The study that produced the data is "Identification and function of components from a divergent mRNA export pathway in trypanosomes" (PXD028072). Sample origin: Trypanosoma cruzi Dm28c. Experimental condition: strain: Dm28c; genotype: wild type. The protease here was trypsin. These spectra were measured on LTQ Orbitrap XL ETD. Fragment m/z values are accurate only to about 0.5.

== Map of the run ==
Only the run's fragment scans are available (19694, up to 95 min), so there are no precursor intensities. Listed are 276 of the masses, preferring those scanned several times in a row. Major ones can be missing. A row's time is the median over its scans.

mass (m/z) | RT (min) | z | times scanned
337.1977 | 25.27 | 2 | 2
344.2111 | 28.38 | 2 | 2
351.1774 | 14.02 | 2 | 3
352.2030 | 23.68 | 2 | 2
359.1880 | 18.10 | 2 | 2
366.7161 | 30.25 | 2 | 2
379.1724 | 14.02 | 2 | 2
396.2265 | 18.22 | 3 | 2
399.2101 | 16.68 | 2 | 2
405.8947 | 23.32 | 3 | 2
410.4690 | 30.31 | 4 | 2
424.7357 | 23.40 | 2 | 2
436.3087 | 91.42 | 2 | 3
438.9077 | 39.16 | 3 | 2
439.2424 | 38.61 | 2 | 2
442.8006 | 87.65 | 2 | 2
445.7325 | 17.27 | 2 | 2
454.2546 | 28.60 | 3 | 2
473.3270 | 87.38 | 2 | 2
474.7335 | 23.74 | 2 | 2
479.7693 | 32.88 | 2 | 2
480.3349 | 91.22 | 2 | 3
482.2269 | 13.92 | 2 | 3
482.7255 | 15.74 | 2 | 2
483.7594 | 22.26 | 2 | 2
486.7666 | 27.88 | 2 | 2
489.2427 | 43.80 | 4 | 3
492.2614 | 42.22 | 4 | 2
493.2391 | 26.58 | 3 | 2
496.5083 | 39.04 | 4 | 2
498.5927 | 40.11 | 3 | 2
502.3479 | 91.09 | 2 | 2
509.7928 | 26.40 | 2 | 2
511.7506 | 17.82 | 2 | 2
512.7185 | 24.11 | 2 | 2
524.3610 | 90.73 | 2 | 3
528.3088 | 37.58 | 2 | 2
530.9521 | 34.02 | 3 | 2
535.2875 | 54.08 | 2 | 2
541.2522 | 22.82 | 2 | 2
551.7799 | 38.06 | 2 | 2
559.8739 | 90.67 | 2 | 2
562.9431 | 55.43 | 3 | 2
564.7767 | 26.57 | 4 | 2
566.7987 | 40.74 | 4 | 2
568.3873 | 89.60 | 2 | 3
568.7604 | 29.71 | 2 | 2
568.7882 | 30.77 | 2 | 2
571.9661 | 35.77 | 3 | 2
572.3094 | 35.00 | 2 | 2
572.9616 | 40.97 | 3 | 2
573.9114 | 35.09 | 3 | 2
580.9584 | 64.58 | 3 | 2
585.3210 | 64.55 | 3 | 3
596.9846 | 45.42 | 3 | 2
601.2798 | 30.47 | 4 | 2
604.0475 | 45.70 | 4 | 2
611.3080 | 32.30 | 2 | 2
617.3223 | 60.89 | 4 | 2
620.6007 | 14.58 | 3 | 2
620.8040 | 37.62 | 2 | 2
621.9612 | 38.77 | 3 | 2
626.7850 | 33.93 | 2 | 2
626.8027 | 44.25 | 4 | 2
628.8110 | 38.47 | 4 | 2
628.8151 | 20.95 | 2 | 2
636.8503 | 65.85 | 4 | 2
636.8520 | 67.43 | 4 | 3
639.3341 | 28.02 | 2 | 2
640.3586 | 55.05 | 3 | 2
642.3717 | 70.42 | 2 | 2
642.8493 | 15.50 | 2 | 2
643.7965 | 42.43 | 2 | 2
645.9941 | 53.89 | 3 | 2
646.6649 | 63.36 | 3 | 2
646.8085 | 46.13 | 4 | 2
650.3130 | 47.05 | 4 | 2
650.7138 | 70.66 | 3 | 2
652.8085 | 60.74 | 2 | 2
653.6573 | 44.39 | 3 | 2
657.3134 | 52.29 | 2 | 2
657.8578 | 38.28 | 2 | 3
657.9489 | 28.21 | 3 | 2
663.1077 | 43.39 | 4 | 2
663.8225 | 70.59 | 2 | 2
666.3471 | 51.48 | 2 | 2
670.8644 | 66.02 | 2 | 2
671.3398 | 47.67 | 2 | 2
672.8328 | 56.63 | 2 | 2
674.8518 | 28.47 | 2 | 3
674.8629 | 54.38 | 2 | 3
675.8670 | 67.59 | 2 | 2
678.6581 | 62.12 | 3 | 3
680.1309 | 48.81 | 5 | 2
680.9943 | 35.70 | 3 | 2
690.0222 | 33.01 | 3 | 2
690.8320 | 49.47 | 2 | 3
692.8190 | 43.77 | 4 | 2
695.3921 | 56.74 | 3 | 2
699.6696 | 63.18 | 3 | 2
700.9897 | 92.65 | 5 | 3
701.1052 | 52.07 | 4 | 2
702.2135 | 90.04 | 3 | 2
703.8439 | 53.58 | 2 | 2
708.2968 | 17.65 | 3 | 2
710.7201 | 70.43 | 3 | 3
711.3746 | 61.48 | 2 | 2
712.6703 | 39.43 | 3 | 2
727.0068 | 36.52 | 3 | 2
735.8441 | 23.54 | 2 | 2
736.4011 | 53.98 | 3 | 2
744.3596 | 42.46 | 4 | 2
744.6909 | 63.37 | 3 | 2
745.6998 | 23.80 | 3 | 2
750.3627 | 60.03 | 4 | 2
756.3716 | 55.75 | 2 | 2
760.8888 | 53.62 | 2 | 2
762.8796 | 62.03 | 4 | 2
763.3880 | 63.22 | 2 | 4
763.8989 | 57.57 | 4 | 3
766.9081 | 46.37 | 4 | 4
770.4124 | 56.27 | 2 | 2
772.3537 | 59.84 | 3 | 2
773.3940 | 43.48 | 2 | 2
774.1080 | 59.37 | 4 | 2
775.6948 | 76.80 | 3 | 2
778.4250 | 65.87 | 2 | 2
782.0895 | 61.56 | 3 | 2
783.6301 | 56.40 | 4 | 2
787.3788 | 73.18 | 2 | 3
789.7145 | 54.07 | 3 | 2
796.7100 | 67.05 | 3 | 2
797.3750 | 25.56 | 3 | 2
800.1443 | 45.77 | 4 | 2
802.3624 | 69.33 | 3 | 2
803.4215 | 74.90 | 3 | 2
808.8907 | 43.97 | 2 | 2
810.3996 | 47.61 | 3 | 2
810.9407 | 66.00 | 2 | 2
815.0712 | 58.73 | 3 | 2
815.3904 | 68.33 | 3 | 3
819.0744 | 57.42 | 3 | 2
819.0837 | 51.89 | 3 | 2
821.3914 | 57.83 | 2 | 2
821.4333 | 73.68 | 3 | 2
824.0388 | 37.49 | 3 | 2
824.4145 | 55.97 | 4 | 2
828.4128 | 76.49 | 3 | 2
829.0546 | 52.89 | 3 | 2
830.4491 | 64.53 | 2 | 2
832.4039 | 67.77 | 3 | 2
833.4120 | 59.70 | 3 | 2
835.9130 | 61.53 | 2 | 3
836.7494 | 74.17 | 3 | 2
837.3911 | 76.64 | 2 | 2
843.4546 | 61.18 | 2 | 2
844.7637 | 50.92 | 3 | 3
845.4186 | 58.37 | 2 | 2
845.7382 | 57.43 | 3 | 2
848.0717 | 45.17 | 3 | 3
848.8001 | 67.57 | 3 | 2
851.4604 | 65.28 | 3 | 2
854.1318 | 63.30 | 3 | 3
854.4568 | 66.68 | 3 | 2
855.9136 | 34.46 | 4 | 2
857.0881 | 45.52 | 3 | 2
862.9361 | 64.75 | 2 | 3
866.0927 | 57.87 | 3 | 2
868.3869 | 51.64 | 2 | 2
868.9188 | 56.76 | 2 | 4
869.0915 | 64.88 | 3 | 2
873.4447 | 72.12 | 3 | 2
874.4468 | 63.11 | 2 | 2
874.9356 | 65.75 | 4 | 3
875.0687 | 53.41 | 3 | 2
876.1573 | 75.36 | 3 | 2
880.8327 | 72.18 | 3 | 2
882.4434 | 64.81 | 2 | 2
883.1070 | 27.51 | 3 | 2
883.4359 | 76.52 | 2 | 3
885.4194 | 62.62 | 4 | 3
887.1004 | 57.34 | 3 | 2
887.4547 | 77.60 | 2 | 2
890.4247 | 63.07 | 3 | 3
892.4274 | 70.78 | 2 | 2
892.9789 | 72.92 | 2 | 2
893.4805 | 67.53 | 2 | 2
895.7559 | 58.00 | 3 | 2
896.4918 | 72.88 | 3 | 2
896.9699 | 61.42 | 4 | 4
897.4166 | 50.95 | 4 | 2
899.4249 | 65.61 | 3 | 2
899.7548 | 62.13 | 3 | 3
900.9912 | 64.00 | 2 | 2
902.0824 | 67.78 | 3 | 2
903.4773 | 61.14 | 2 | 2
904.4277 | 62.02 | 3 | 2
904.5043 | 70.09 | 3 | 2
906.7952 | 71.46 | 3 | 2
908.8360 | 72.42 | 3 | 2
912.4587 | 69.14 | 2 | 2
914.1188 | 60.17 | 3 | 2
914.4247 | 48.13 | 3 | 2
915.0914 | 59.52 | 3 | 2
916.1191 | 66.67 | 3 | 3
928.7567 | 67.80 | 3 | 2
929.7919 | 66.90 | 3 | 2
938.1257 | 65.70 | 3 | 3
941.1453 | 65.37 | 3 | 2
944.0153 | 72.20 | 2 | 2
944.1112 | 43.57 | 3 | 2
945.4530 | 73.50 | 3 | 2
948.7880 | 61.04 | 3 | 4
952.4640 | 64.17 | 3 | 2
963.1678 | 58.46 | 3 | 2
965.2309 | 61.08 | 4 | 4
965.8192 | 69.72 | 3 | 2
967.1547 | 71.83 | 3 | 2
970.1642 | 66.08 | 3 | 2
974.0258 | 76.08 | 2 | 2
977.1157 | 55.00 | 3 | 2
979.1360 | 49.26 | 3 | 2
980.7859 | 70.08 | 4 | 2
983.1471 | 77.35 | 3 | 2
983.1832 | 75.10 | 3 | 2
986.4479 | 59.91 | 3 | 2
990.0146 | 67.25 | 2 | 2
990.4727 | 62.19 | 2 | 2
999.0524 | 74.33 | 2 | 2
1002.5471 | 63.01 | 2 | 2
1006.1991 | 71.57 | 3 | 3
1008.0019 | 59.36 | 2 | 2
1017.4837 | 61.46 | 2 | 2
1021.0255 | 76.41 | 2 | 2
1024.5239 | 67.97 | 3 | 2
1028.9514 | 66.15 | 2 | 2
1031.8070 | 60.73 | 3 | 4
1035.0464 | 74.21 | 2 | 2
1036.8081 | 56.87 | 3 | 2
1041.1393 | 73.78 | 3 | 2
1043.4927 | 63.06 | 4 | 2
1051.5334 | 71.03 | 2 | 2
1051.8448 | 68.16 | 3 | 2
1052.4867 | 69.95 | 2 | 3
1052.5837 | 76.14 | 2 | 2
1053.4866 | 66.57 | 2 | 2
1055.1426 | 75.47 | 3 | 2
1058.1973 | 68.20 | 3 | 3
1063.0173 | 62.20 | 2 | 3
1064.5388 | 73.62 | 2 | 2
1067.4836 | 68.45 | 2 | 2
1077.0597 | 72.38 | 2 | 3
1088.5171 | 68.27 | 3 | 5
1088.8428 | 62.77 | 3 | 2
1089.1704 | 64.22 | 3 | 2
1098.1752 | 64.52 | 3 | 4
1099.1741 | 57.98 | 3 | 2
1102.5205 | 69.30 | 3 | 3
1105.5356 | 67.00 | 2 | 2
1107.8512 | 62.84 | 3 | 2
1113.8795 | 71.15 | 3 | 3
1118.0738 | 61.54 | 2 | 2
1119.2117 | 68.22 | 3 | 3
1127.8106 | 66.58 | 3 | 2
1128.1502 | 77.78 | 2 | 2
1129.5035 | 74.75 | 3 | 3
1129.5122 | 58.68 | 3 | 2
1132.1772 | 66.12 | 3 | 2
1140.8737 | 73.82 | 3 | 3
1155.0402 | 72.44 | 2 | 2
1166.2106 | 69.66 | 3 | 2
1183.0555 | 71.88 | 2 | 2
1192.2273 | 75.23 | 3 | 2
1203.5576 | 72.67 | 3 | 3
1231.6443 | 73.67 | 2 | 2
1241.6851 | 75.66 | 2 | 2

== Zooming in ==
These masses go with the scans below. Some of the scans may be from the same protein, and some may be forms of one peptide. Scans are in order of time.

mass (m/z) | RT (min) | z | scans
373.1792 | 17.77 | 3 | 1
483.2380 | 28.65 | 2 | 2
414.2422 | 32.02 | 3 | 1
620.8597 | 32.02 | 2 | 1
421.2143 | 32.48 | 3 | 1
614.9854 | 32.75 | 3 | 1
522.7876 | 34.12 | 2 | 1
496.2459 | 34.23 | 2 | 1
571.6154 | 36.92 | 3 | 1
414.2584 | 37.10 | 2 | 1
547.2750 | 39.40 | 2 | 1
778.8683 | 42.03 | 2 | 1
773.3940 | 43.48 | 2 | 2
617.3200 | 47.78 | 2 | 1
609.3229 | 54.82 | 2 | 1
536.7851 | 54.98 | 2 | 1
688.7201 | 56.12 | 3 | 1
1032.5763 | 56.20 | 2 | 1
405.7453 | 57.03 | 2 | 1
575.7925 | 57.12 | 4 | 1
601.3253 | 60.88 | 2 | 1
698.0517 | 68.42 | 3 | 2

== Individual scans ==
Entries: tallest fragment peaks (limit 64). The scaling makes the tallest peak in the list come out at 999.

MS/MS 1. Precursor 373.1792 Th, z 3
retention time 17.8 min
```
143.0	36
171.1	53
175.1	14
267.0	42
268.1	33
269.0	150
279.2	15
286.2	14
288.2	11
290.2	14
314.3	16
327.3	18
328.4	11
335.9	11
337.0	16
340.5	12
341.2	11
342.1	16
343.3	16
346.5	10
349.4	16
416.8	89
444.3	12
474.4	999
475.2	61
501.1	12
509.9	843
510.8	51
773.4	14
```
Ions assigned: 416.8 [y6++]; 474.4 [y7++ +D]; 509.9 [y8++ +A]; 171.1 [b2 +VA]; 269.0 [b3-NH3]; 143.0 [a2]
Putative IDs:
- VADQEREDR (confidence 0.99)
Source protein: Flagellum attachment zone protein 2 (C4B63_41g229, A0A2V2V5M8)

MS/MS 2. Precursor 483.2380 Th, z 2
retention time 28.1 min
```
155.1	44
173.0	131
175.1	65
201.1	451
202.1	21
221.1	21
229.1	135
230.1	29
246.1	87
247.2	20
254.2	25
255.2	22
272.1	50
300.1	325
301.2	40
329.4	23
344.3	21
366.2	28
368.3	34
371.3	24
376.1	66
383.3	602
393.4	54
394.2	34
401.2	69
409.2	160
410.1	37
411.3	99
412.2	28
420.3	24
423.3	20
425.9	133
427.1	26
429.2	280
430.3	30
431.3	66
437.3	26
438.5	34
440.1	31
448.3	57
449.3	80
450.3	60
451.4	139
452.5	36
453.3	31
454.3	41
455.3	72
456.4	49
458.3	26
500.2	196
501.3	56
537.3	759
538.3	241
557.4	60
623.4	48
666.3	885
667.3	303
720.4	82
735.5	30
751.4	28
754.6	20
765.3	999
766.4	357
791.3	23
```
Ions assigned: 175.1 [y1 +R]; 246.1 [y2 +A]; 409.2 [y3 +Y]; 537.3 [y5 +AG]; 666.3 [y6 +E]; 765.3 [y7 +V]; 383.3 [y7++]; 201.1 [b2 +AE]; 300.1 [b3 +V]; 429.2 [b4 +E]; 500.2 [b5 +A]; 720.4 [b7 +GY]; 791.3 [b8 +A]; 229.1 [y2-NH3]; 411.3 [b4-H2O]; 173.0 [a2]; 272.1 [a3]; 401.2 [a4]; 410.1 [y3 isotope]; 412.2 [b4-H2O isotope]; 430.3 [b4 isotope]; 501.3 [b5 isotope]; 538.3 [y5 isotope]; 667.3 [y6 isotope]; 766.4 [y7 isotope]
Putative IDs:
- AEVEAGYAR (confidence 0.99)
Source protein: Flagellum attachment zone protein 2 (C4B63_41g229, A0A2V2V5M8)

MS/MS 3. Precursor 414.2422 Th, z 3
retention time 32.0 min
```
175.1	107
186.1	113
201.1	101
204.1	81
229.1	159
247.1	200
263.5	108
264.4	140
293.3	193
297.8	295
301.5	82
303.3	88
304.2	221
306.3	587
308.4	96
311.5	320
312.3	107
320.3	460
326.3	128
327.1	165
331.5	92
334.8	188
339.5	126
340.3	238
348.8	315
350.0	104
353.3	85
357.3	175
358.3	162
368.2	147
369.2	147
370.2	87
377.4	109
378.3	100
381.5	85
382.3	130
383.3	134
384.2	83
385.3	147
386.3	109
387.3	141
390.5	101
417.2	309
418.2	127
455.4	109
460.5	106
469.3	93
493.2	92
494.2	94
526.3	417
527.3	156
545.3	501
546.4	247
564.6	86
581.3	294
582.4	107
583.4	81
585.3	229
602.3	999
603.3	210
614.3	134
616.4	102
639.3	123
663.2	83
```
Ions assigned: 175.1 [y1 +R]; 304.2 [y2 +E]; 417.2 [y3 +L]; 545.3 [y4 +Q]; 602.3 [y5 +G]; 564.6 [y9++]; 526.3 [b4]; 639.3 [b5 +L]; 320.3 [b5++]; 348.8 [b6++ +G]; 469.3 [b8++ +QL]; 527.3 [b4 isotope]; 603.3 [y5 isotope]
Putative IDs:
- LRQQLGQLER (confidence 0.99)
Source protein: Flagellum attachment zone protein 2 (C4B63_41g229, A0A2V2V5M8)

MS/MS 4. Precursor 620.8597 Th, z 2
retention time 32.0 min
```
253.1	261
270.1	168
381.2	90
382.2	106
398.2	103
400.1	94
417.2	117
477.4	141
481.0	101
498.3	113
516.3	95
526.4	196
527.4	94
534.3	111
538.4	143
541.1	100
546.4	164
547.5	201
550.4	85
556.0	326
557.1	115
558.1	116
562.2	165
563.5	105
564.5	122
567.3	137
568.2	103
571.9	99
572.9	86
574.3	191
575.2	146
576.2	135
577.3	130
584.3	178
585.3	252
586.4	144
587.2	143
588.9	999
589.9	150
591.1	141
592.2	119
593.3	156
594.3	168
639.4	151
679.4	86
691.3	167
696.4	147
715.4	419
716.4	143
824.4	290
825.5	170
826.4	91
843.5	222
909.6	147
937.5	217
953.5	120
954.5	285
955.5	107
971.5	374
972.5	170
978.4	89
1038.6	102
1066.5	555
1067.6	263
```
The same neutral mass as scan 3, at another charge and at about the same time. Recurring here: scan 3's b4, b5 and y3.
Ions assigned: 417.2 [y3 +LER]; 715.4 [y6 +LGQ]; 843.5 [y7 +Q]; 971.5 [y8 +Q]; 270.1 [b2 +LR]; 398.2 [b3 +Q]; 526.4 [b4 +Q]; 639.4 [b5 +L]; 696.4 [b6 +G]; 824.4 [b7 +Q]; 937.5 [b8 +L]; 1066.5 [b9 +E]; 400.1 [y3-NH3]; 584.3 [y5-H2O]; 954.5 [y8-NH3]; 253.1 [b2-NH3]; 381.2 [b3-NH3]; 679.4 [b6-NH3]; 498.3 [a4]; 716.4 [y6 isotope]; 825.5 [b7 isotope]; 955.5 [y8-NH3 isotope]; 972.5 [y8 isotope]; 1067.6 [b9 isotope]
Putative IDs:
- LRQQLGQLER (confidence 0.99)
Source protein: Flagellum attachment zone protein 2 (C4B63_41g229, A0A2V2V5M8)

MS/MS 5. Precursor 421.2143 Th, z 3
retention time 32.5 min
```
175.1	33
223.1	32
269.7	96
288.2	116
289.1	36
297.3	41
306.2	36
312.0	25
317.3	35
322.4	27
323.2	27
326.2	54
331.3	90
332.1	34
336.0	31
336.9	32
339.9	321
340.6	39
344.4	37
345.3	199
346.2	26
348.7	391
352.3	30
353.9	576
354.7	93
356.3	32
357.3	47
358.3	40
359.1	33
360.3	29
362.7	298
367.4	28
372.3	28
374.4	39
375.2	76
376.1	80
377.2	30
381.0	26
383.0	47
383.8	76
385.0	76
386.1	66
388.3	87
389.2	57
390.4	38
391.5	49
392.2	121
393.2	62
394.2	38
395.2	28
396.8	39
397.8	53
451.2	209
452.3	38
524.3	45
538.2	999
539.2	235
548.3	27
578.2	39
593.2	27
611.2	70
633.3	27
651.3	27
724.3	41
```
Ions assigned: 175.1 [y1 +R]; 288.2 [y2 +L]; 451.2 [y3 +Y]; 538.2 [y4 +S]; 269.7 [y4++]; 651.3 [y5 +L]; 524.3 [b5]; 611.2 [b6 +S]; 724.3 [b7 +L]; 362.7 [b7++]; 392.2 [b4-H2O]; 353.9 [b7-H2O++]; 452.3 [y3 isotope]; 539.2 [y4 isotope]
Putative IDs:
- GNHTNSLSYLR (confidence 0.99)
Source protein: Flagellum attachment zone protein 2 (C4B63_41g229, A0A2V2V5M8)

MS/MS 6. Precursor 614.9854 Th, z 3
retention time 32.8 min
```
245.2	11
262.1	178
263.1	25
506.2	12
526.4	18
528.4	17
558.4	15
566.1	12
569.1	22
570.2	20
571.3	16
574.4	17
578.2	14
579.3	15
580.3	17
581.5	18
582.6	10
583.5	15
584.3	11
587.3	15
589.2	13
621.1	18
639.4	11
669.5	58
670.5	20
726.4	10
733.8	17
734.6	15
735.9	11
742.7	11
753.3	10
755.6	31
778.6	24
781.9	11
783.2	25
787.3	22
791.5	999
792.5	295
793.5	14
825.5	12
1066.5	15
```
Ions assigned: 262.1 [y2 +SR]; 787.3 [y13++]; 669.5 [b11++]; 791.5 [b13++ +ED]
Putative IDs:
- LRQQLGQLERDEDSR (confidence 0.99)
Source protein: Flagellum attachment zone protein 2 (C4B63_41g229, A0A2V2V5M8)

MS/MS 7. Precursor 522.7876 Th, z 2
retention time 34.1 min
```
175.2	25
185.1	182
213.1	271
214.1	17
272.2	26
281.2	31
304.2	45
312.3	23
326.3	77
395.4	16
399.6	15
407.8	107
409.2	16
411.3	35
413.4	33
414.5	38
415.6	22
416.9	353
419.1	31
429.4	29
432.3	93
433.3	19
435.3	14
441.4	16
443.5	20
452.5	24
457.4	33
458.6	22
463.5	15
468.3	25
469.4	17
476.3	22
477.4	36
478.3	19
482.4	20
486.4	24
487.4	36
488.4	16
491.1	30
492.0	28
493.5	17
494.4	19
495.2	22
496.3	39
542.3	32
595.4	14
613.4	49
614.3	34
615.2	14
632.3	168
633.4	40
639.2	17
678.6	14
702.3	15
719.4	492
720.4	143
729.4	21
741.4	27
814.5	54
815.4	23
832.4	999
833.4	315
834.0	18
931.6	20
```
Ions assigned: 175.2 [y1 +R]; 304.2 [y2 +E]; 432.3 [y3 +Q]; 632.3 [y5 +EA]; 719.4 [y6 +S]; 832.4 [y7 +L]; 416.9 [y7++]; 931.6 [y8 +V]; 213.1 [b2 +IV]; 326.3 [b3 +L]; 413.4 [b4 +S]; 542.3 [b5 +E]; 613.4 [b6 +A]; 741.4 [b7 +Q]; 814.5 [y7-H2O]; 407.8 [y7-H2O++]; 185.1 [a2]; 433.3 [y3 isotope]; 633.4 [y5 isotope]; 720.4 [y6 isotope]; 833.4 [y7 isotope]
Putative IDs:
- IVLSEAQER (confidence 0.99)
Source protein: Flagellum attachment zone protein 2 (C4B63_41g229, A0A2V2V5M8)

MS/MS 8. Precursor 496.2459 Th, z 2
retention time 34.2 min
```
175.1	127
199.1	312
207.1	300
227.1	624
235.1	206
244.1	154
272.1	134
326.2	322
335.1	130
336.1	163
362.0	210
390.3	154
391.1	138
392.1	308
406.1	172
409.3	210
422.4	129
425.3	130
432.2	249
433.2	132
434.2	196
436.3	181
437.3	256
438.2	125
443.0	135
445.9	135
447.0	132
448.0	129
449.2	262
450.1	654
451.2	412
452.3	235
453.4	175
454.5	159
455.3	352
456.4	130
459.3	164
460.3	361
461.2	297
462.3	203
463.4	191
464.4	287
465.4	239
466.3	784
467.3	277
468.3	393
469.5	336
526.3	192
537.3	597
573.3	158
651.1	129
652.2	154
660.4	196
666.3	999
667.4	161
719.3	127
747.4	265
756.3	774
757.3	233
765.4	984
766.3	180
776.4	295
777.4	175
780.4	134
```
Relative to scan 2, the neutral mass is about 26.02 Da heavier. Recurring here: scan 2's y1, y3, y5, y6 and y7. Shifted by that mass: that scan's b2 to 227.1, b3 to 326.2, b4 to 455.3, b5 to 526.3.
Ions assigned: 175.1 [y1 +R]; 409.3 [y3 +YA]; 466.3 [y4 +G]; 537.3 [y5 +A]; 666.3 [y6 +E]; 765.4 [y7 +V]; 227.1 [b2 +[+26.0157]-AE]; 326.2 [b3 +V]; 455.3 [b4 +E]; 526.3 [b5 +A]; 449.2 [y4-NH3]; 199.1 [a2]; 456.4 [b4 isotope]; 467.3 [y4 isotope]; 667.4 [y6 isotope]; 766.3 [y7 isotope]
Putative IDs:
- [+26.0157]-AEVEAGYAR (confidence 0.80)
- another sequence or form (confidence 0.20)
Source protein: Flagellum attachment zone protein 2 (C4B63_41g229, A0A2V2V5M8), if the peptide is right

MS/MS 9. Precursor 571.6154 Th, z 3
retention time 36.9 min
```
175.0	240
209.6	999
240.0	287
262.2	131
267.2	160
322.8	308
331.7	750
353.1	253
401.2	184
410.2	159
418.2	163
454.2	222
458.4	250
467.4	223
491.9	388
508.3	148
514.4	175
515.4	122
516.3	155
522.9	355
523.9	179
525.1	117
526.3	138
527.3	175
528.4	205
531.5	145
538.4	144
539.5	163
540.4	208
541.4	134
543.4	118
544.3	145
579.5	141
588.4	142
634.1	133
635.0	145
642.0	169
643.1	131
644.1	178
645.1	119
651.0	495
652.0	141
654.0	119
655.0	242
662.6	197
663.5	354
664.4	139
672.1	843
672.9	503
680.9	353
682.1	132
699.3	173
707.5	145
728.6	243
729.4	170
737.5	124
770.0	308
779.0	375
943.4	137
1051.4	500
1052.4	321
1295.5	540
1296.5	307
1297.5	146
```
Ions assigned: 175.0 [y1 +R]; 418.2 [y3 +SR]; 209.6 [y3++]; 267.2 [y4++ +D]; 331.7 [y5++ +E]; 467.4 [y7++ +RD]; 588.4 [y9++ +LE]; 680.9 [y11++ +GQ]; 454.2 [y11+++]; 737.5 [y12++ +L]; 491.9 [y12+++]; 240.0 [b2 +[-17.0265]-QQ]; 353.1 [b3 +L]; 410.2 [b4 +G]; 1051.4 [b9]; 526.3 [b9++]; 1295.5 [b11 +ED]; 770.0 [b13++ +SR]; 1052.4 [b9 isotope]; 1296.5 [b11 isotope]
Putative IDs:
- [-17.0265]-QQLGQLERDEDSRR (confidence 0.99)
Source protein: Flagellum attachment zone protein 2 (C4B63_41g229, A0A2V2V5M8)

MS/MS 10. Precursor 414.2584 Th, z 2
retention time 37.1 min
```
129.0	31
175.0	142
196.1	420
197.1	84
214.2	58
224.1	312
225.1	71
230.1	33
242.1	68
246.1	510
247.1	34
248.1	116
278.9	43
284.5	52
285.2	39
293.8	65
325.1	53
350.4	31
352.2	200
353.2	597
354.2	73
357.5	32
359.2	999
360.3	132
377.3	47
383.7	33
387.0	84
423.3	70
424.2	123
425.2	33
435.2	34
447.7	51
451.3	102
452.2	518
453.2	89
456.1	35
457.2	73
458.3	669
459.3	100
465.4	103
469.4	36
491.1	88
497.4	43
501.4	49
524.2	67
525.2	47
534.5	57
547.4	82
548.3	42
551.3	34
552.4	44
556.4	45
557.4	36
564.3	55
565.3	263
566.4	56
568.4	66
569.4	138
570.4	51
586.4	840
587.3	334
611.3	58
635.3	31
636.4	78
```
Ions assigned: 175.0 [y1 +R]; 246.1 [y2 +A]; 359.2 [y3 +L]; 458.3 [y4 +V]; 586.4 [y5 +Q]; 242.1 [b2 +QL]; 469.4 [b4 +QV]; 569.4 [y5-NH3]; 224.1 [b2-H2O]; 352.2 [b3-H2O]; 353.2 [b3-NH3]; 452.2 [b4-NH3]; 564.3 [b5-H2O]; 565.3 [b5-NH3]; 635.3 [b6-H2O]; 636.4 [b6-NH3]; 214.2 [a2]; 354.2 [b3-NH3 isotope]; 360.3 [y3 isotope]; 453.2 [b4-NH3 isotope]; 459.3 [y4 isotope]; 566.4 [b5-NH3 isotope]; 570.4 [y5-NH3 isotope]; 587.3 [y5 isotope]
Putative IDs:
- QLQVLAR (confidence 0.99)
Source protein: Flagellum attachment zone protein 2 (C4B63_41g229, A0A2V2V5M8)

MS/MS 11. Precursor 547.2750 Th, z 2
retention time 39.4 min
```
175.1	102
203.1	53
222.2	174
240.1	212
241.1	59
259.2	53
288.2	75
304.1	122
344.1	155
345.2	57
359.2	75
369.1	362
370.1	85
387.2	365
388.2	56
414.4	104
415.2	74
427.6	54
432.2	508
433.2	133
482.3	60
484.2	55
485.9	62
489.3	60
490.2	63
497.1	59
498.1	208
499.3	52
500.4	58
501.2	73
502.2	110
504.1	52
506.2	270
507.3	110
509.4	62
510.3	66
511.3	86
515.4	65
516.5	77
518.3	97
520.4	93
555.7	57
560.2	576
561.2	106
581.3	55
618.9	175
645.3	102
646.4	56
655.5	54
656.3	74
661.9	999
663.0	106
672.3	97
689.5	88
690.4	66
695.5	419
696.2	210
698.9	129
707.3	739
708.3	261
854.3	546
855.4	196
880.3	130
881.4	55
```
Ions assigned: 175.1 [y1 +R]; 304.1 [y2 +E]; 432.2 [y3 +Q]; 560.2 [y4 +Q]; 707.3 [y5 +F]; 854.3 [y6 +F]; 240.1 [b2 +[-17.0265]-QK]; 387.2 [b3 +F]; 222.2 [b2-H2O]; 369.1 [b3-H2O]; 645.3 [b5-NH3]; 359.2 [a3]; 506.2 [a4]; 388.2 [b3 isotope]; 433.2 [y3 isotope]; 561.2 [y4 isotope]; 646.4 [b5-NH3 isotope]; 708.3 [y5 isotope]; 855.4 [y6 isotope]
Putative IDs:
- [-17.0265]-QKFFQQER (confidence 0.99)
Source protein: Flagellum attachment zone protein 2 (C4B63_41g229, A0A2V2V5M8)

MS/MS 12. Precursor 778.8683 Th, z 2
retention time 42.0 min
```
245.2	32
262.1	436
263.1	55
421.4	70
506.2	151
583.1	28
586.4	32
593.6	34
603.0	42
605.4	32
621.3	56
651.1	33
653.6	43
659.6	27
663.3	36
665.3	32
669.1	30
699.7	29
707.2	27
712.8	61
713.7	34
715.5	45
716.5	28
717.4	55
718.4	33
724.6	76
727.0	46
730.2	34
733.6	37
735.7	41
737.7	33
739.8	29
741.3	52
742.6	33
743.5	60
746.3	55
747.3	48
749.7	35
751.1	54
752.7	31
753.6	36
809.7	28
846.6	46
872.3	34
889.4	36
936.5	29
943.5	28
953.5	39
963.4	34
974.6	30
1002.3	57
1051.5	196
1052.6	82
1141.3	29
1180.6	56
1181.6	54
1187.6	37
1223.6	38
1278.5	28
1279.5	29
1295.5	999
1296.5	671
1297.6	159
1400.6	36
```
Against scan 9, the neutral mass is about 156.10 Da lighter. Recurring here: scan 9's b9 and b11. Moved by the same mass: scan 9's y3 to 262.1 (y2 here).
Ions assigned: 262.1 [y2 +SR]; 506.2 [y4 +ED]; 621.3 [y5 +D]; 936.5 [b8]; 1051.5 [b9 +D]; 1180.6 [b10 +E]; 1295.5 [b11 +D]; 245.2 [y2-NH3]; 889.4 [y7-NH3]; 1187.6 [y10-NH3]; 1278.5 [b11-NH3]; 1052.6 [b9 isotope]; 1296.5 [b11 isotope]
Putative IDs:
- [-17.0265]-QQLGQLERDEDSR (confidence 0.99)
Source protein: Flagellum attachment zone protein 2 (C4B63_41g229, A0A2V2V5M8)

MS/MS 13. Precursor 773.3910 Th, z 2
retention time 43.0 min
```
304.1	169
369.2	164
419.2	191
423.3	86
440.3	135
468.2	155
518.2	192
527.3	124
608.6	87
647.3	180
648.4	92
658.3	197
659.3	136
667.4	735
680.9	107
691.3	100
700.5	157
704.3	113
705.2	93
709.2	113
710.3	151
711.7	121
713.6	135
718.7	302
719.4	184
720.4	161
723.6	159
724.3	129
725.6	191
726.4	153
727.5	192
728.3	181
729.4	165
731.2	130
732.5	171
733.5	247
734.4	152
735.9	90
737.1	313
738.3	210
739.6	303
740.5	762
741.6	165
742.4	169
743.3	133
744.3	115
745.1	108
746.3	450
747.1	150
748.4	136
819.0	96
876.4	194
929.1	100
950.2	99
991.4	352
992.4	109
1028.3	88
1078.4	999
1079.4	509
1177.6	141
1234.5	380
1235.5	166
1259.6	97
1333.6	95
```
Ions assigned: 304.1 [y2 +ER]; 419.2 [y3 +D]; 518.2 [y4 +V]; 647.3 [y5 +E]; 748.4 [y6 +T]; 876.4 [y7 +Q]; 991.4 [y8 +S[+27.9949]]; 1078.4 [y9 +S]; 1177.6 [y10 +V]; 1234.5 [y11 +G]; 1333.6 [y12 +V]; 667.4 [y12++]; 369.2 [b4]; 468.2 [b5 +V]; 440.3 [a5]; 527.3 [a6]; 648.4 [y5 isotope]; 992.4 [y8 isotope]; 1079.4 [y9 isotope]; 1235.5 [y11 isotope]
Putative IDs:
- VLVGVSS[+27.9949]QTEVDER (confidence 0.90)
Source protein: Flagellum attachment zone protein 2 (C4B63_41g229, A0A2V2V5M8)

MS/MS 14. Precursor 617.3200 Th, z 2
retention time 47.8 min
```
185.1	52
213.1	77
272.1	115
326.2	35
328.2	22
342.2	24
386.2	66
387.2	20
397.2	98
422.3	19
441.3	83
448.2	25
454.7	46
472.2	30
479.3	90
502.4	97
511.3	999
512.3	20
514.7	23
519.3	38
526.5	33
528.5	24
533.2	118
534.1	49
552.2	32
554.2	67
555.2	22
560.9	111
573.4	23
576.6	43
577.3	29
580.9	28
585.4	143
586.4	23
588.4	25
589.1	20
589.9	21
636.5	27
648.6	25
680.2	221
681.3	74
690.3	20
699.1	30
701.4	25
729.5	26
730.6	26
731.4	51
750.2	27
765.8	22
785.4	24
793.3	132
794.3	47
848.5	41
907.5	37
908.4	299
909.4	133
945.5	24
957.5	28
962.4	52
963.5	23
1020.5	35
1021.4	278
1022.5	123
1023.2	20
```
Ions assigned: 272.1 [y2 +PR]; 386.2 [y3 +N]; 533.2 [y4 +M[+15.9949]]; 680.2 [y5 +M[+15.9949]]; 793.3 [y6 +L]; 397.2 [y6++]; 908.4 [y7 +D]; 454.7 [y7++]; 1021.4 [y8 +L]; 511.3 [y8++]; 560.9 [y9++ +V]; 213.1 [b2 +LV]; 326.2 [b3 +L]; 441.3 [b4 +D]; 701.4 [b6 +LM[+15.9949]]; 848.5 [b7 +M[+15.9949]]; 962.4 [b8 +N]; 502.4 [y8-H2O++]; 945.5 [b8-NH3]; 185.1 [a2]; 387.2 [y3 isotope]; 534.1 [y4 isotope]; 681.3 [y5 isotope]; 794.3 [y6 isotope]; 909.4 [y7 isotope]; 963.5 [b8 isotope]; 1022.5 [y8 isotope]
Putative IDs:
- LVLDLM[+15.9949]M[+15.9949]NPR (confidence 0.99)
Source protein: Flagellum attachment zone protein 2 (C4B63_41g229, A0A2V2V5M8)

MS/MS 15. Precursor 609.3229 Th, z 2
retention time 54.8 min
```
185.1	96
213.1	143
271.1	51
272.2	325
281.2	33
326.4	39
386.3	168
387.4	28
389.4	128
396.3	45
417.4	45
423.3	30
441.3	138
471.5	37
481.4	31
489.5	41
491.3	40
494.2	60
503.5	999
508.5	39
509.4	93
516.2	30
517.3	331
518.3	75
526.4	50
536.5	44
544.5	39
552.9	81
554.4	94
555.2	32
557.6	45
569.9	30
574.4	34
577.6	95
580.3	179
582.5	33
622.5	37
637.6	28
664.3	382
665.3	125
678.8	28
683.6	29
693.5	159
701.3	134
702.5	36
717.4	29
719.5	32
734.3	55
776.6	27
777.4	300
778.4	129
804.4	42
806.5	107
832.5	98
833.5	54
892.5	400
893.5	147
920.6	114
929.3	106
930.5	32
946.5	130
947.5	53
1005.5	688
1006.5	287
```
Against scan 14, this peptide measures about 15.99 Da lighter. Shared peaks include scan 14's b2, b3, b4, y2 and y3. Shifted by that mass: that scan's b7 to 832.5, b8 to 946.5, y4 to 517.3, y5 to 664.3, y6 to 777.4.
Ions assigned: 272.2 [y2 +PR]; 386.3 [y3 +N]; 517.3 [y4 +M]; 664.3 [y5 +M[+15.9949]]; 777.4 [y6 +L]; 389.4 [y6++]; 892.5 [y7 +D]; 1005.5 [y8 +L]; 503.5 [y8++]; 552.9 [y9++ +V]; 213.1 [b2 +LV]; 326.4 [b3 +L]; 441.3 [b4 +D]; 554.4 [b5 +L]; 832.5 [b7 +M[+15.9949]M]; 946.5 [b8 +N]; 423.3 [b4-H2O]; 185.1 [a2]; 526.4 [a5]; 387.4 [y3 isotope]; 518.3 [y4 isotope]; 665.3 [y5 isotope]; 778.4 [y6 isotope]; 833.5 [b7 isotope]; 893.5 [y7 isotope]; 947.5 [b8 isotope]; 1006.5 [y8 isotope]
Putative IDs:
- LVLDLM[+15.9949]MNPR (confidence 0.98)
Source protein: Flagellum attachment zone protein 2 (C4B63_41g229, A0A2V2V5M8)

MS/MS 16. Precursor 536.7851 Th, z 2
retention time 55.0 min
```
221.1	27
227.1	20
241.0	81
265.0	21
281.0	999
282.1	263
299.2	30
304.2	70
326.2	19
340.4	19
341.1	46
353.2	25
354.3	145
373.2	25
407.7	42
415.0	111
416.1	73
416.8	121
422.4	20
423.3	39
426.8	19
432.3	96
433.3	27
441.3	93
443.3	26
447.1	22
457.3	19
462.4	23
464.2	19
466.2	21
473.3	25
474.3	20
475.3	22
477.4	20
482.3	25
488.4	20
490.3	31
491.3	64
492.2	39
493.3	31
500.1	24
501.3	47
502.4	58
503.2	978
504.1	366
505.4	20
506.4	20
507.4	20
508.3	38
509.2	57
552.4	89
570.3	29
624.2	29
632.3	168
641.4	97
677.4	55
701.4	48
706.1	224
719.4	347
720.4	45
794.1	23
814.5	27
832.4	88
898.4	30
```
Relative to scan 7, the neutral mass is about 28.00 Da heavier. Recurring here: that scan's y2, y3, y5, y6, y7 and y7++. Moved by the same mass: scan 7's b2 to 241.0, b3 to 354.3, b4 to 441.3, b5 to 570.3, b6 to 641.4.
Ions assigned: 304.2 [y2 +ER]; 432.3 [y3 +Q]; 503.2 [y4 +A]; 632.3 [y5 +E]; 719.4 [y6 +S]; 832.4 [y7 +L]; 416.8 [y7++]; 466.2 [y8++ +V]; 241.0 [b2 +[+27.9949]-IV]; 354.3 [b3 +L]; 441.3 [b4 +S]; 570.3 [b5 +E]; 641.4 [b6 +A]; 898.4 [b8 +QE]; 701.4 [y6-H2O]; 814.5 [y7-H2O]; 423.3 [b4-H2O]; 552.4 [b5-H2O]; 326.2 [a3]; 433.3 [y3 isotope]; 504.1 [y4 isotope]; 720.4 [y6 isotope]
Putative IDs:
- [+27.9949]-IVLSEAQER (confidence 0.90)
Source protein: Flagellum attachment zone protein 2 (C4B63_41g229, A0A2V2V5M8)

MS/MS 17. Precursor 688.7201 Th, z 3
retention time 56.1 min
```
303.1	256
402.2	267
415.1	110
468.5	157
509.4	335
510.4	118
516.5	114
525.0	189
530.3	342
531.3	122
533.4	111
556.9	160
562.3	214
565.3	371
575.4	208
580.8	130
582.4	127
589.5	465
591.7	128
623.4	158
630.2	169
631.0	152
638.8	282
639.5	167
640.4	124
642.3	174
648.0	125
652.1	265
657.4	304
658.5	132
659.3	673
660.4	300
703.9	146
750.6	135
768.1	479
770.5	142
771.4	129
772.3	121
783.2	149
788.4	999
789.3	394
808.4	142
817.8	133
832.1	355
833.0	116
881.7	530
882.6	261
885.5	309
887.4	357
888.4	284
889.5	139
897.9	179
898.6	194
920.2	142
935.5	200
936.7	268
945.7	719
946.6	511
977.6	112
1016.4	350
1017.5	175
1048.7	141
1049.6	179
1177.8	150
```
Ions assigned: 303.1 [y2 +QR]; 402.2 [y3 +V]; 530.3 [y4 +Q]; 659.3 [y5 +E]; 788.4 [y6 +E]; 887.4 [y7 +V]; 1016.4 [y8 +E]; 565.3 [y9++ +L]; 920.2 [y16++]; 509.4 [b5]; 935.5 [b9]; 468.5 [b9++]; 1048.7 [b10 +L]; 525.0 [b10++]; 1177.8 [b11 +E]; 589.5 [b11++]; 638.8 [b12++ +V]; 703.9 [b13++ +E]; 768.1 [b14++ +E]; 832.1 [b15++ +Q]; 881.7 [b16++ +V]; 945.7 [b17++ +Q]; 642.3 [y5-NH3]; 510.4 [b5 isotope]; 531.3 [y4 isotope]; 660.4 [y5 isotope]; 789.3 [y6 isotope]; 1017.5 [y8 isotope]
Putative IDs:
- KPIAVLQNALEVEEQVQR (confidence 0.99)
Source protein: Flagellum attachment zone protein 2 (C4B63_41g229, A0A2V2V5M8)

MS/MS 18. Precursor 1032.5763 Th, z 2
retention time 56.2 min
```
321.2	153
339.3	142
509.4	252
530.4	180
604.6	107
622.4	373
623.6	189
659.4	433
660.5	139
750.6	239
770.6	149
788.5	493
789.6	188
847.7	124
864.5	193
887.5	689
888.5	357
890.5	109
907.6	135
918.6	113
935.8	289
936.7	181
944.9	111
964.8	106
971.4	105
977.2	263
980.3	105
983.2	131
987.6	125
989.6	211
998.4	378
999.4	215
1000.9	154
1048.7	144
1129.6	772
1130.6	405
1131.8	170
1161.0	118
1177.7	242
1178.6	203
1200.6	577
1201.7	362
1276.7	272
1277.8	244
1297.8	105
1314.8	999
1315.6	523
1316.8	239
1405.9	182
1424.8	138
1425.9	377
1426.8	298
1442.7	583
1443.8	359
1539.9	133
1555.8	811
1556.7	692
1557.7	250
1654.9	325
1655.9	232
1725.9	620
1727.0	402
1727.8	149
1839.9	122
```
The same neutral mass as scan 17, in a different charge state and at about the same time. Shared peaks include that scan's b5, b10, b11, y4, y5, y6 and y7.
Ions assigned: 530.4 [y4]; 659.4 [y5 +E]; 788.5 [y6 +E]; 887.5 [y7 +V]; 1129.6 [y9 +LE]; 1200.6 [y10 +A]; 1314.8 [y11 +N]; 1442.7 [y12 +Q]; 1555.8 [y13 +L]; 1654.9 [y14 +V]; 1725.9 [y15 +A]; 339.3 [b3 +KPI]; 509.4 [b5 +AV]; 622.4 [b6 +L]; 750.6 [b7 +Q]; 864.5 [b8 +N]; 1048.7 [b10 +AL]; 1177.7 [b11 +E]; 1276.7 [b12 +V]; 1405.9 [b13 +E]; 1424.8 [y12-H2O]; 321.2 [b3-H2O]; 918.6 [b9-NH3]; 907.6 [a9]; 623.6 [b6 isotope]; 660.5 [y5 isotope]; 789.6 [y6 isotope]; 888.5 [y7 isotope]; 1130.6 [y9 isotope]; 1178.6 [b11 isotope]; 1201.7 [y10 isotope]; 1277.8 [b12 isotope]; 1315.6 [y11 isotope]; 1443.8 [y12 isotope]; 1556.7 [y13 isotope]; 1655.9 [y14 isotope]; 1727.0 [y15 isotope]
Putative IDs:
- KPIAVLQNALEVEEQVQR (confidence 0.99)
Source protein: Flagellum attachment zone protein 2 (C4B63_41g229, A0A2V2V5M8)

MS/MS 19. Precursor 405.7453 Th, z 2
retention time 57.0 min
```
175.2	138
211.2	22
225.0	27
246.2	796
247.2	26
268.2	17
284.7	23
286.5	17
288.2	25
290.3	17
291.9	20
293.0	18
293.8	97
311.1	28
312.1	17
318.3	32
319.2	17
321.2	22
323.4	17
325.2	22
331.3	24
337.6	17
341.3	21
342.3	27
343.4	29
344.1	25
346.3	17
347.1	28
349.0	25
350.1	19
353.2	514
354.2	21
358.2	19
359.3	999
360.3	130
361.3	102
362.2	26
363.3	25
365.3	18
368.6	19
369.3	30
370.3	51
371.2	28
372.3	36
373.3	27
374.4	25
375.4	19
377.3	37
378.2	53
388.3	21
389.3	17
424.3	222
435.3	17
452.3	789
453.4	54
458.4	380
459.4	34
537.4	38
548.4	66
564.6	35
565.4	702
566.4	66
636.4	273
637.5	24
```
Relative to scan 10, this peptide measures about 17.03 Da lighter. Recurring here: scan 10's y1, y2, y3 and y4. Shifted by that mass: that scan's b4 to 452.3.
Ions assigned: 175.2 [y1 +R]; 246.2 [y2 +A]; 359.3 [y3 +L]; 458.4 [y4 +V]; 293.8 [y5++ +Q]; 353.2 [b3 +[-17.0265]-QLQ]; 452.3 [b4 +V]; 565.4 [b5 +L]; 636.4 [b6 +A]; 341.3 [y3-H2O]; 342.3 [y3-NH3]; 548.4 [b5-NH3]; 325.2 [a3]; 424.3 [a4]; 537.4 [a5]; 354.2 [b3 isotope]; 360.3 [y3 isotope]; 453.4 [b4 isotope]; 459.4 [y4 isotope]; 566.4 [b5 isotope]; 637.5 [b6 isotope]
Putative IDs:
- [-17.0265]-QLQVLAR (confidence 0.99)
Source protein: Flagellum attachment zone protein 2 (C4B63_41g229, A0A2V2V5M8)

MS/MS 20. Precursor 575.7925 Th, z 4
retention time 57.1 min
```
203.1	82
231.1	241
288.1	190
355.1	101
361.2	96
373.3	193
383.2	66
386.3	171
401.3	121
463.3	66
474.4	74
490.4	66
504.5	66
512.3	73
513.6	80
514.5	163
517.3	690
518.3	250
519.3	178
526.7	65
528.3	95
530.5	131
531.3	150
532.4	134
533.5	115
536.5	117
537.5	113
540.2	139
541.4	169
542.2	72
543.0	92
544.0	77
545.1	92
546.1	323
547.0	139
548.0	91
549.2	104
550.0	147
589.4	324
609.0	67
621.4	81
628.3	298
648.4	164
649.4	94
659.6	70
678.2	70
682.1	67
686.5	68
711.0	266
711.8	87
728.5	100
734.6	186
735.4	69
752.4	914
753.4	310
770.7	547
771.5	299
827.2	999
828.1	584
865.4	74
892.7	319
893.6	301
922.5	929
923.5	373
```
Ions assigned: 386.3 [y3 +NPR]; 517.3 [y4 +M]; 648.4 [y5 +M]; 545.1 [y9++]; 711.0 [y17+++]; 734.6 [y18+++ +A]; 770.7 [b13++]; 827.2 [b14++ +L]; 892.7 [b15++ +M]; 541.4 [b9-H2O++]; 518.3 [y4 isotope]
Putative IDs:
- VADQEREDRLVLDLMMNPR (confidence 0.99)
Source protein: Flagellum attachment zone protein 2 (C4B63_41g229, A0A2V2V5M8)

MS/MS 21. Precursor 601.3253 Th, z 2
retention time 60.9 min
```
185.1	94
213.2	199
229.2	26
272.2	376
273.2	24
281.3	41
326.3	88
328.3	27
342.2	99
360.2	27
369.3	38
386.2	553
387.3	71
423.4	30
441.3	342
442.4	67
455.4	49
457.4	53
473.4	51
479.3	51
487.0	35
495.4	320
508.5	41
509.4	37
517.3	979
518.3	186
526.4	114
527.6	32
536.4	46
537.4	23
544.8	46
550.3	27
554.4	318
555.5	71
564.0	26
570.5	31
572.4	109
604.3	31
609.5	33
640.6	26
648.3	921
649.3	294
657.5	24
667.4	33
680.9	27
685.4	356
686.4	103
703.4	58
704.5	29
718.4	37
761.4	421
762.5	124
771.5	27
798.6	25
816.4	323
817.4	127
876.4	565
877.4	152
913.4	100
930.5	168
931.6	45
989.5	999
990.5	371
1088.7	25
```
Against scan 15, this peptide measures about 16.00 Da lighter. Recurring here: that scan's b2, b3, b4, b5, y2, y3 and y4. Moved by the same mass: that scan's b7 to 816.4, b8 to 930.5, y5 to 648.3, y6 to 761.4, y7 to 876.4.
Ions assigned: 272.2 [y2 +PR]; 386.2 [y3 +N]; 517.3 [y4 +M]; 648.3 [y5 +M]; 761.4 [y6 +L]; 876.4 [y7 +D]; 989.5 [y8 +L]; 495.4 [y8++]; 1088.7 [y9 +V]; 544.8 [y9++]; 213.2 [b2 +LV]; 326.3 [b3 +L]; 441.3 [b4 +D]; 554.4 [b5 +L]; 685.4 [b6 +M]; 816.4 [b7 +M]; 930.5 [b8 +N]; 369.3 [y3-NH3]; 423.4 [b4-H2O]; 536.4 [b5-H2O]; 667.4 [b6-H2O]; 913.4 [b8-NH3]; 185.1 [a2]; 526.4 [a5]; 657.5 [a6]; 387.3 [y3 isotope]; 442.4 [b4 isotope]; 518.3 [y4 isotope]; 555.5 [b5 isotope]; 649.3 [y5 isotope]; 686.4 [b6 isotope]; 762.5 [y6 isotope]; 817.4 [b7 isotope]; 877.4 [y7 isotope]; 931.6 [b8 isotope]; 990.5 [y8 isotope]
Putative IDs:
- LVLDLMMNPR (confidence 0.99)
Source protein: Flagellum attachment zone protein 2 (C4B63_41g229, A0A2V2V5M8)

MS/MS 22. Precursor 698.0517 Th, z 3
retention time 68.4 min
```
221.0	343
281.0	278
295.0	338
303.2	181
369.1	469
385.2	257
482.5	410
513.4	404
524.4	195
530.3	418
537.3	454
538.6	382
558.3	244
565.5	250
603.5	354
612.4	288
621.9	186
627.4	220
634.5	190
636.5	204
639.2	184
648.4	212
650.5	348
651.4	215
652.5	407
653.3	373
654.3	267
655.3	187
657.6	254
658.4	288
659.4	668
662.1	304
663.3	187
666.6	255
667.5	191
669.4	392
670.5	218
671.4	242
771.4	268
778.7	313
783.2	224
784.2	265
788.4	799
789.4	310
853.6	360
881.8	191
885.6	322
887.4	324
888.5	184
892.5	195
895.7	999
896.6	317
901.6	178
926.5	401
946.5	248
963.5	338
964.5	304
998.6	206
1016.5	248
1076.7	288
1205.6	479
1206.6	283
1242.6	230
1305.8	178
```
Ions assigned: 303.2 [y2 +QR]; 530.3 [y4 +QV]; 659.4 [y5 +E]; 788.4 [y6 +E]; 887.4 [y7 +V]; 1016.5 [y8 +E]; 565.5 [y9++ +L]; 778.7 [y13++]; 537.3 [b5]; 650.5 [b6 +L]; 892.5 [b8 +QN]; 963.5 [b9 +A]; 482.5 [b9++]; 1076.7 [b10 +L]; 538.6 [b10++]; 1205.6 [b11 +E]; 603.5 [b11++]; 895.7 [b16++]; 385.2 [y3-NH3]; 771.4 [y6-NH3]; 998.6 [y8-H2O]; 946.5 [b9-NH3]; 789.4 [y6 isotope]; 888.5 [y7 isotope]; 1206.6 [b11 isotope]
Putative IDs:
- [+27.9949]-KPIAVLQNALEVEEQVQR (confidence 0.50)
- K[+27.9949]PIAVLQNALEVEEQVQR (confidence 0.05)
- another sequence or form (confidence 0.45)
Same sequence; the site is what is uncertain.
Source protein: Flagellum attachment zone protein 2 (C4B63_41g229, A0A2V2V5M8), if the peptide is right

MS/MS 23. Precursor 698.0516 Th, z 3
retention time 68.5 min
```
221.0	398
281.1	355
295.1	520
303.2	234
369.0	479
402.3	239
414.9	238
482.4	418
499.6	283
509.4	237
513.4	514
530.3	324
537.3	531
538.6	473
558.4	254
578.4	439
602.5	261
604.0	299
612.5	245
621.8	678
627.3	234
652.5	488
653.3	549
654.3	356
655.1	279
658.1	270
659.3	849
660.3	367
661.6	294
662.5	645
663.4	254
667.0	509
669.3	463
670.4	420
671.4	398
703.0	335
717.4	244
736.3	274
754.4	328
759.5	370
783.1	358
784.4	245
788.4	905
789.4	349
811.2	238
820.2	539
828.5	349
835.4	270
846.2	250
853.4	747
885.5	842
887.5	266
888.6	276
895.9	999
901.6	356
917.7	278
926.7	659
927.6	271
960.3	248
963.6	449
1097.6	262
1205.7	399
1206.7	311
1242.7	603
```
Compared with scan 17, the neutral mass is about 27.99 Da heavier. The peaks in common include that scan's y2, y3, y4, y5, y6 and y7. Shifted by that mass, divided by the ion's charge: that scan's b5 to 537.3, b9 to 963.6, b9++ to 482.4, b11 to 1205.7, b13++ to 717.4.
Ions assigned: 303.2 [y2 +QR]; 402.3 [y3 +V]; 530.3 [y4 +Q]; 659.3 [y5 +E]; 788.4 [y6 +E]; 887.5 [y7 +V]; 658.1 [y11++]; 537.3 [b5]; 963.6 [b9]; 482.4 [b9++]; 1205.7 [b11 +LE]; 653.3 [b12++ +V]; 717.4 [b13++ +E]; 846.2 [b15++ +EQ]; 895.9 [b16++ +V]; 509.4 [a5]; 660.3 [y5 isotope]; 789.4 [y6 isotope]; 1206.7 [b11 isotope]
Putative IDs:
- [+27.9949]-KPIAVLQNALEVEEQVQR (confidence 0.55)
- another sequence or form (confidence 0.45)
Source protein: Flagellum attachment zone protein 2 (C4B63_41g229, A0A2V2V5M8), if the peptide is right

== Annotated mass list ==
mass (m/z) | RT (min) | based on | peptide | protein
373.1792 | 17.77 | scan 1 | VADQEREDR | Flagellum attachment zone protein 2 (A0A2V2V5M8)
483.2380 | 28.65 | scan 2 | AEVEAGYAR | Flagellum attachment zone protein 2 (A0A2V2V5M8)
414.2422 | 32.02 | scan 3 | LRQQLGQLER | Flagellum attachment zone protein 2 (A0A2V2V5M8)
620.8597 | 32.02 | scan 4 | LRQQLGQLER | Flagellum attachment zone protein 2 (A0A2V2V5M8)
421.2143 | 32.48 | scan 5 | GNHTNSLSYLR | Flagellum attachment zone protein 2 (A0A2V2V5M8)
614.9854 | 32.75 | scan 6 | LRQQLGQLERDEDSR | Flagellum attachment zone protein 2 (A0A2V2V5M8)
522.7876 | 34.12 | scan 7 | IVLSEAQER | Flagellum attachment zone protein 2 (A0A2V2V5M8)
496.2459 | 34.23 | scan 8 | [+26.0157]-AEVEAGYAR (uncertain) | Flagellum attachment zone protein 2 (A0A2V2V5M8), if the peptide is right
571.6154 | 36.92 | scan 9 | [-17.0265]-QQLGQLERDEDSRR | Flagellum attachment zone protein 2 (A0A2V2V5M8)
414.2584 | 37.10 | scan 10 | QLQVLAR | Flagellum attachment zone protein 2 (A0A2V2V5M8)
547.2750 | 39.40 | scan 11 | [-17.0265]-QKFFQQER | Flagellum attachment zone protein 2 (A0A2V2V5M8)
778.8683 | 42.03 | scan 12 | [-17.0265]-QQLGQLERDEDSR | Flagellum attachment zone protein 2 (A0A2V2V5M8)
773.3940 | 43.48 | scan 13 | VLVGVSS[+27.9949]QTEVDER | Flagellum attachment zone protein 2 (A0A2V2V5M8)
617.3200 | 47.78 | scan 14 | LVLDLM[+15.9949]M[+15.9949]NPR | Flagellum attachment zone protein 2 (A0A2V2V5M8)
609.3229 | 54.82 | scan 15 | LVLDLM[+15.9949]MNPR | Flagellum attachment zone protein 2 (A0A2V2V5M8)
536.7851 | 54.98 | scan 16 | [+27.9949]-IVLSEAQER | Flagellum attachment zone protein 2 (A0A2V2V5M8)
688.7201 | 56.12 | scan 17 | KPIAVLQNALEVEEQVQR | Flagellum attachment zone protein 2 (A0A2V2V5M8)
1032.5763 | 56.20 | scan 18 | KPIAVLQNALEVEEQVQR | Flagellum attachment zone protein 2 (A0A2V2V5M8)
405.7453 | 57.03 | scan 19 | [-17.0265]-QLQVLAR | Flagellum attachment zone protein 2 (A0A2V2V5M8)
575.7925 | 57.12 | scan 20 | VADQEREDRLVLDLMMNPR | Flagellum attachment zone protein 2 (A0A2V2V5M8)
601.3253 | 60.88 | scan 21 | LVLDLMMNPR | Flagellum attachment zone protein 2 (A0A2V2V5M8)
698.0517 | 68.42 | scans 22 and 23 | [+27.9949]-KPIAVLQNALEVEEQVQR (uncertain) | Flagellum attachment zone protein 2 (A0A2V2V5M8), if the peptide is right

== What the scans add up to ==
- Scans 1, 2, 3, 4, 5, 6, 7, 9, 10, 11, 12, 13, 14, 15, 16, 17, 18, 19, 20 and 21: 14 peptides of Flagellum attachment zone protein 2 (C4B63_41g229, A0A2V2V5M8). These scans cover residues 862-872, 925-948, 951-959, 972-1005 and 1027-1059 of its 1420 residues. Scans 8, 22 and 23 may belong here too.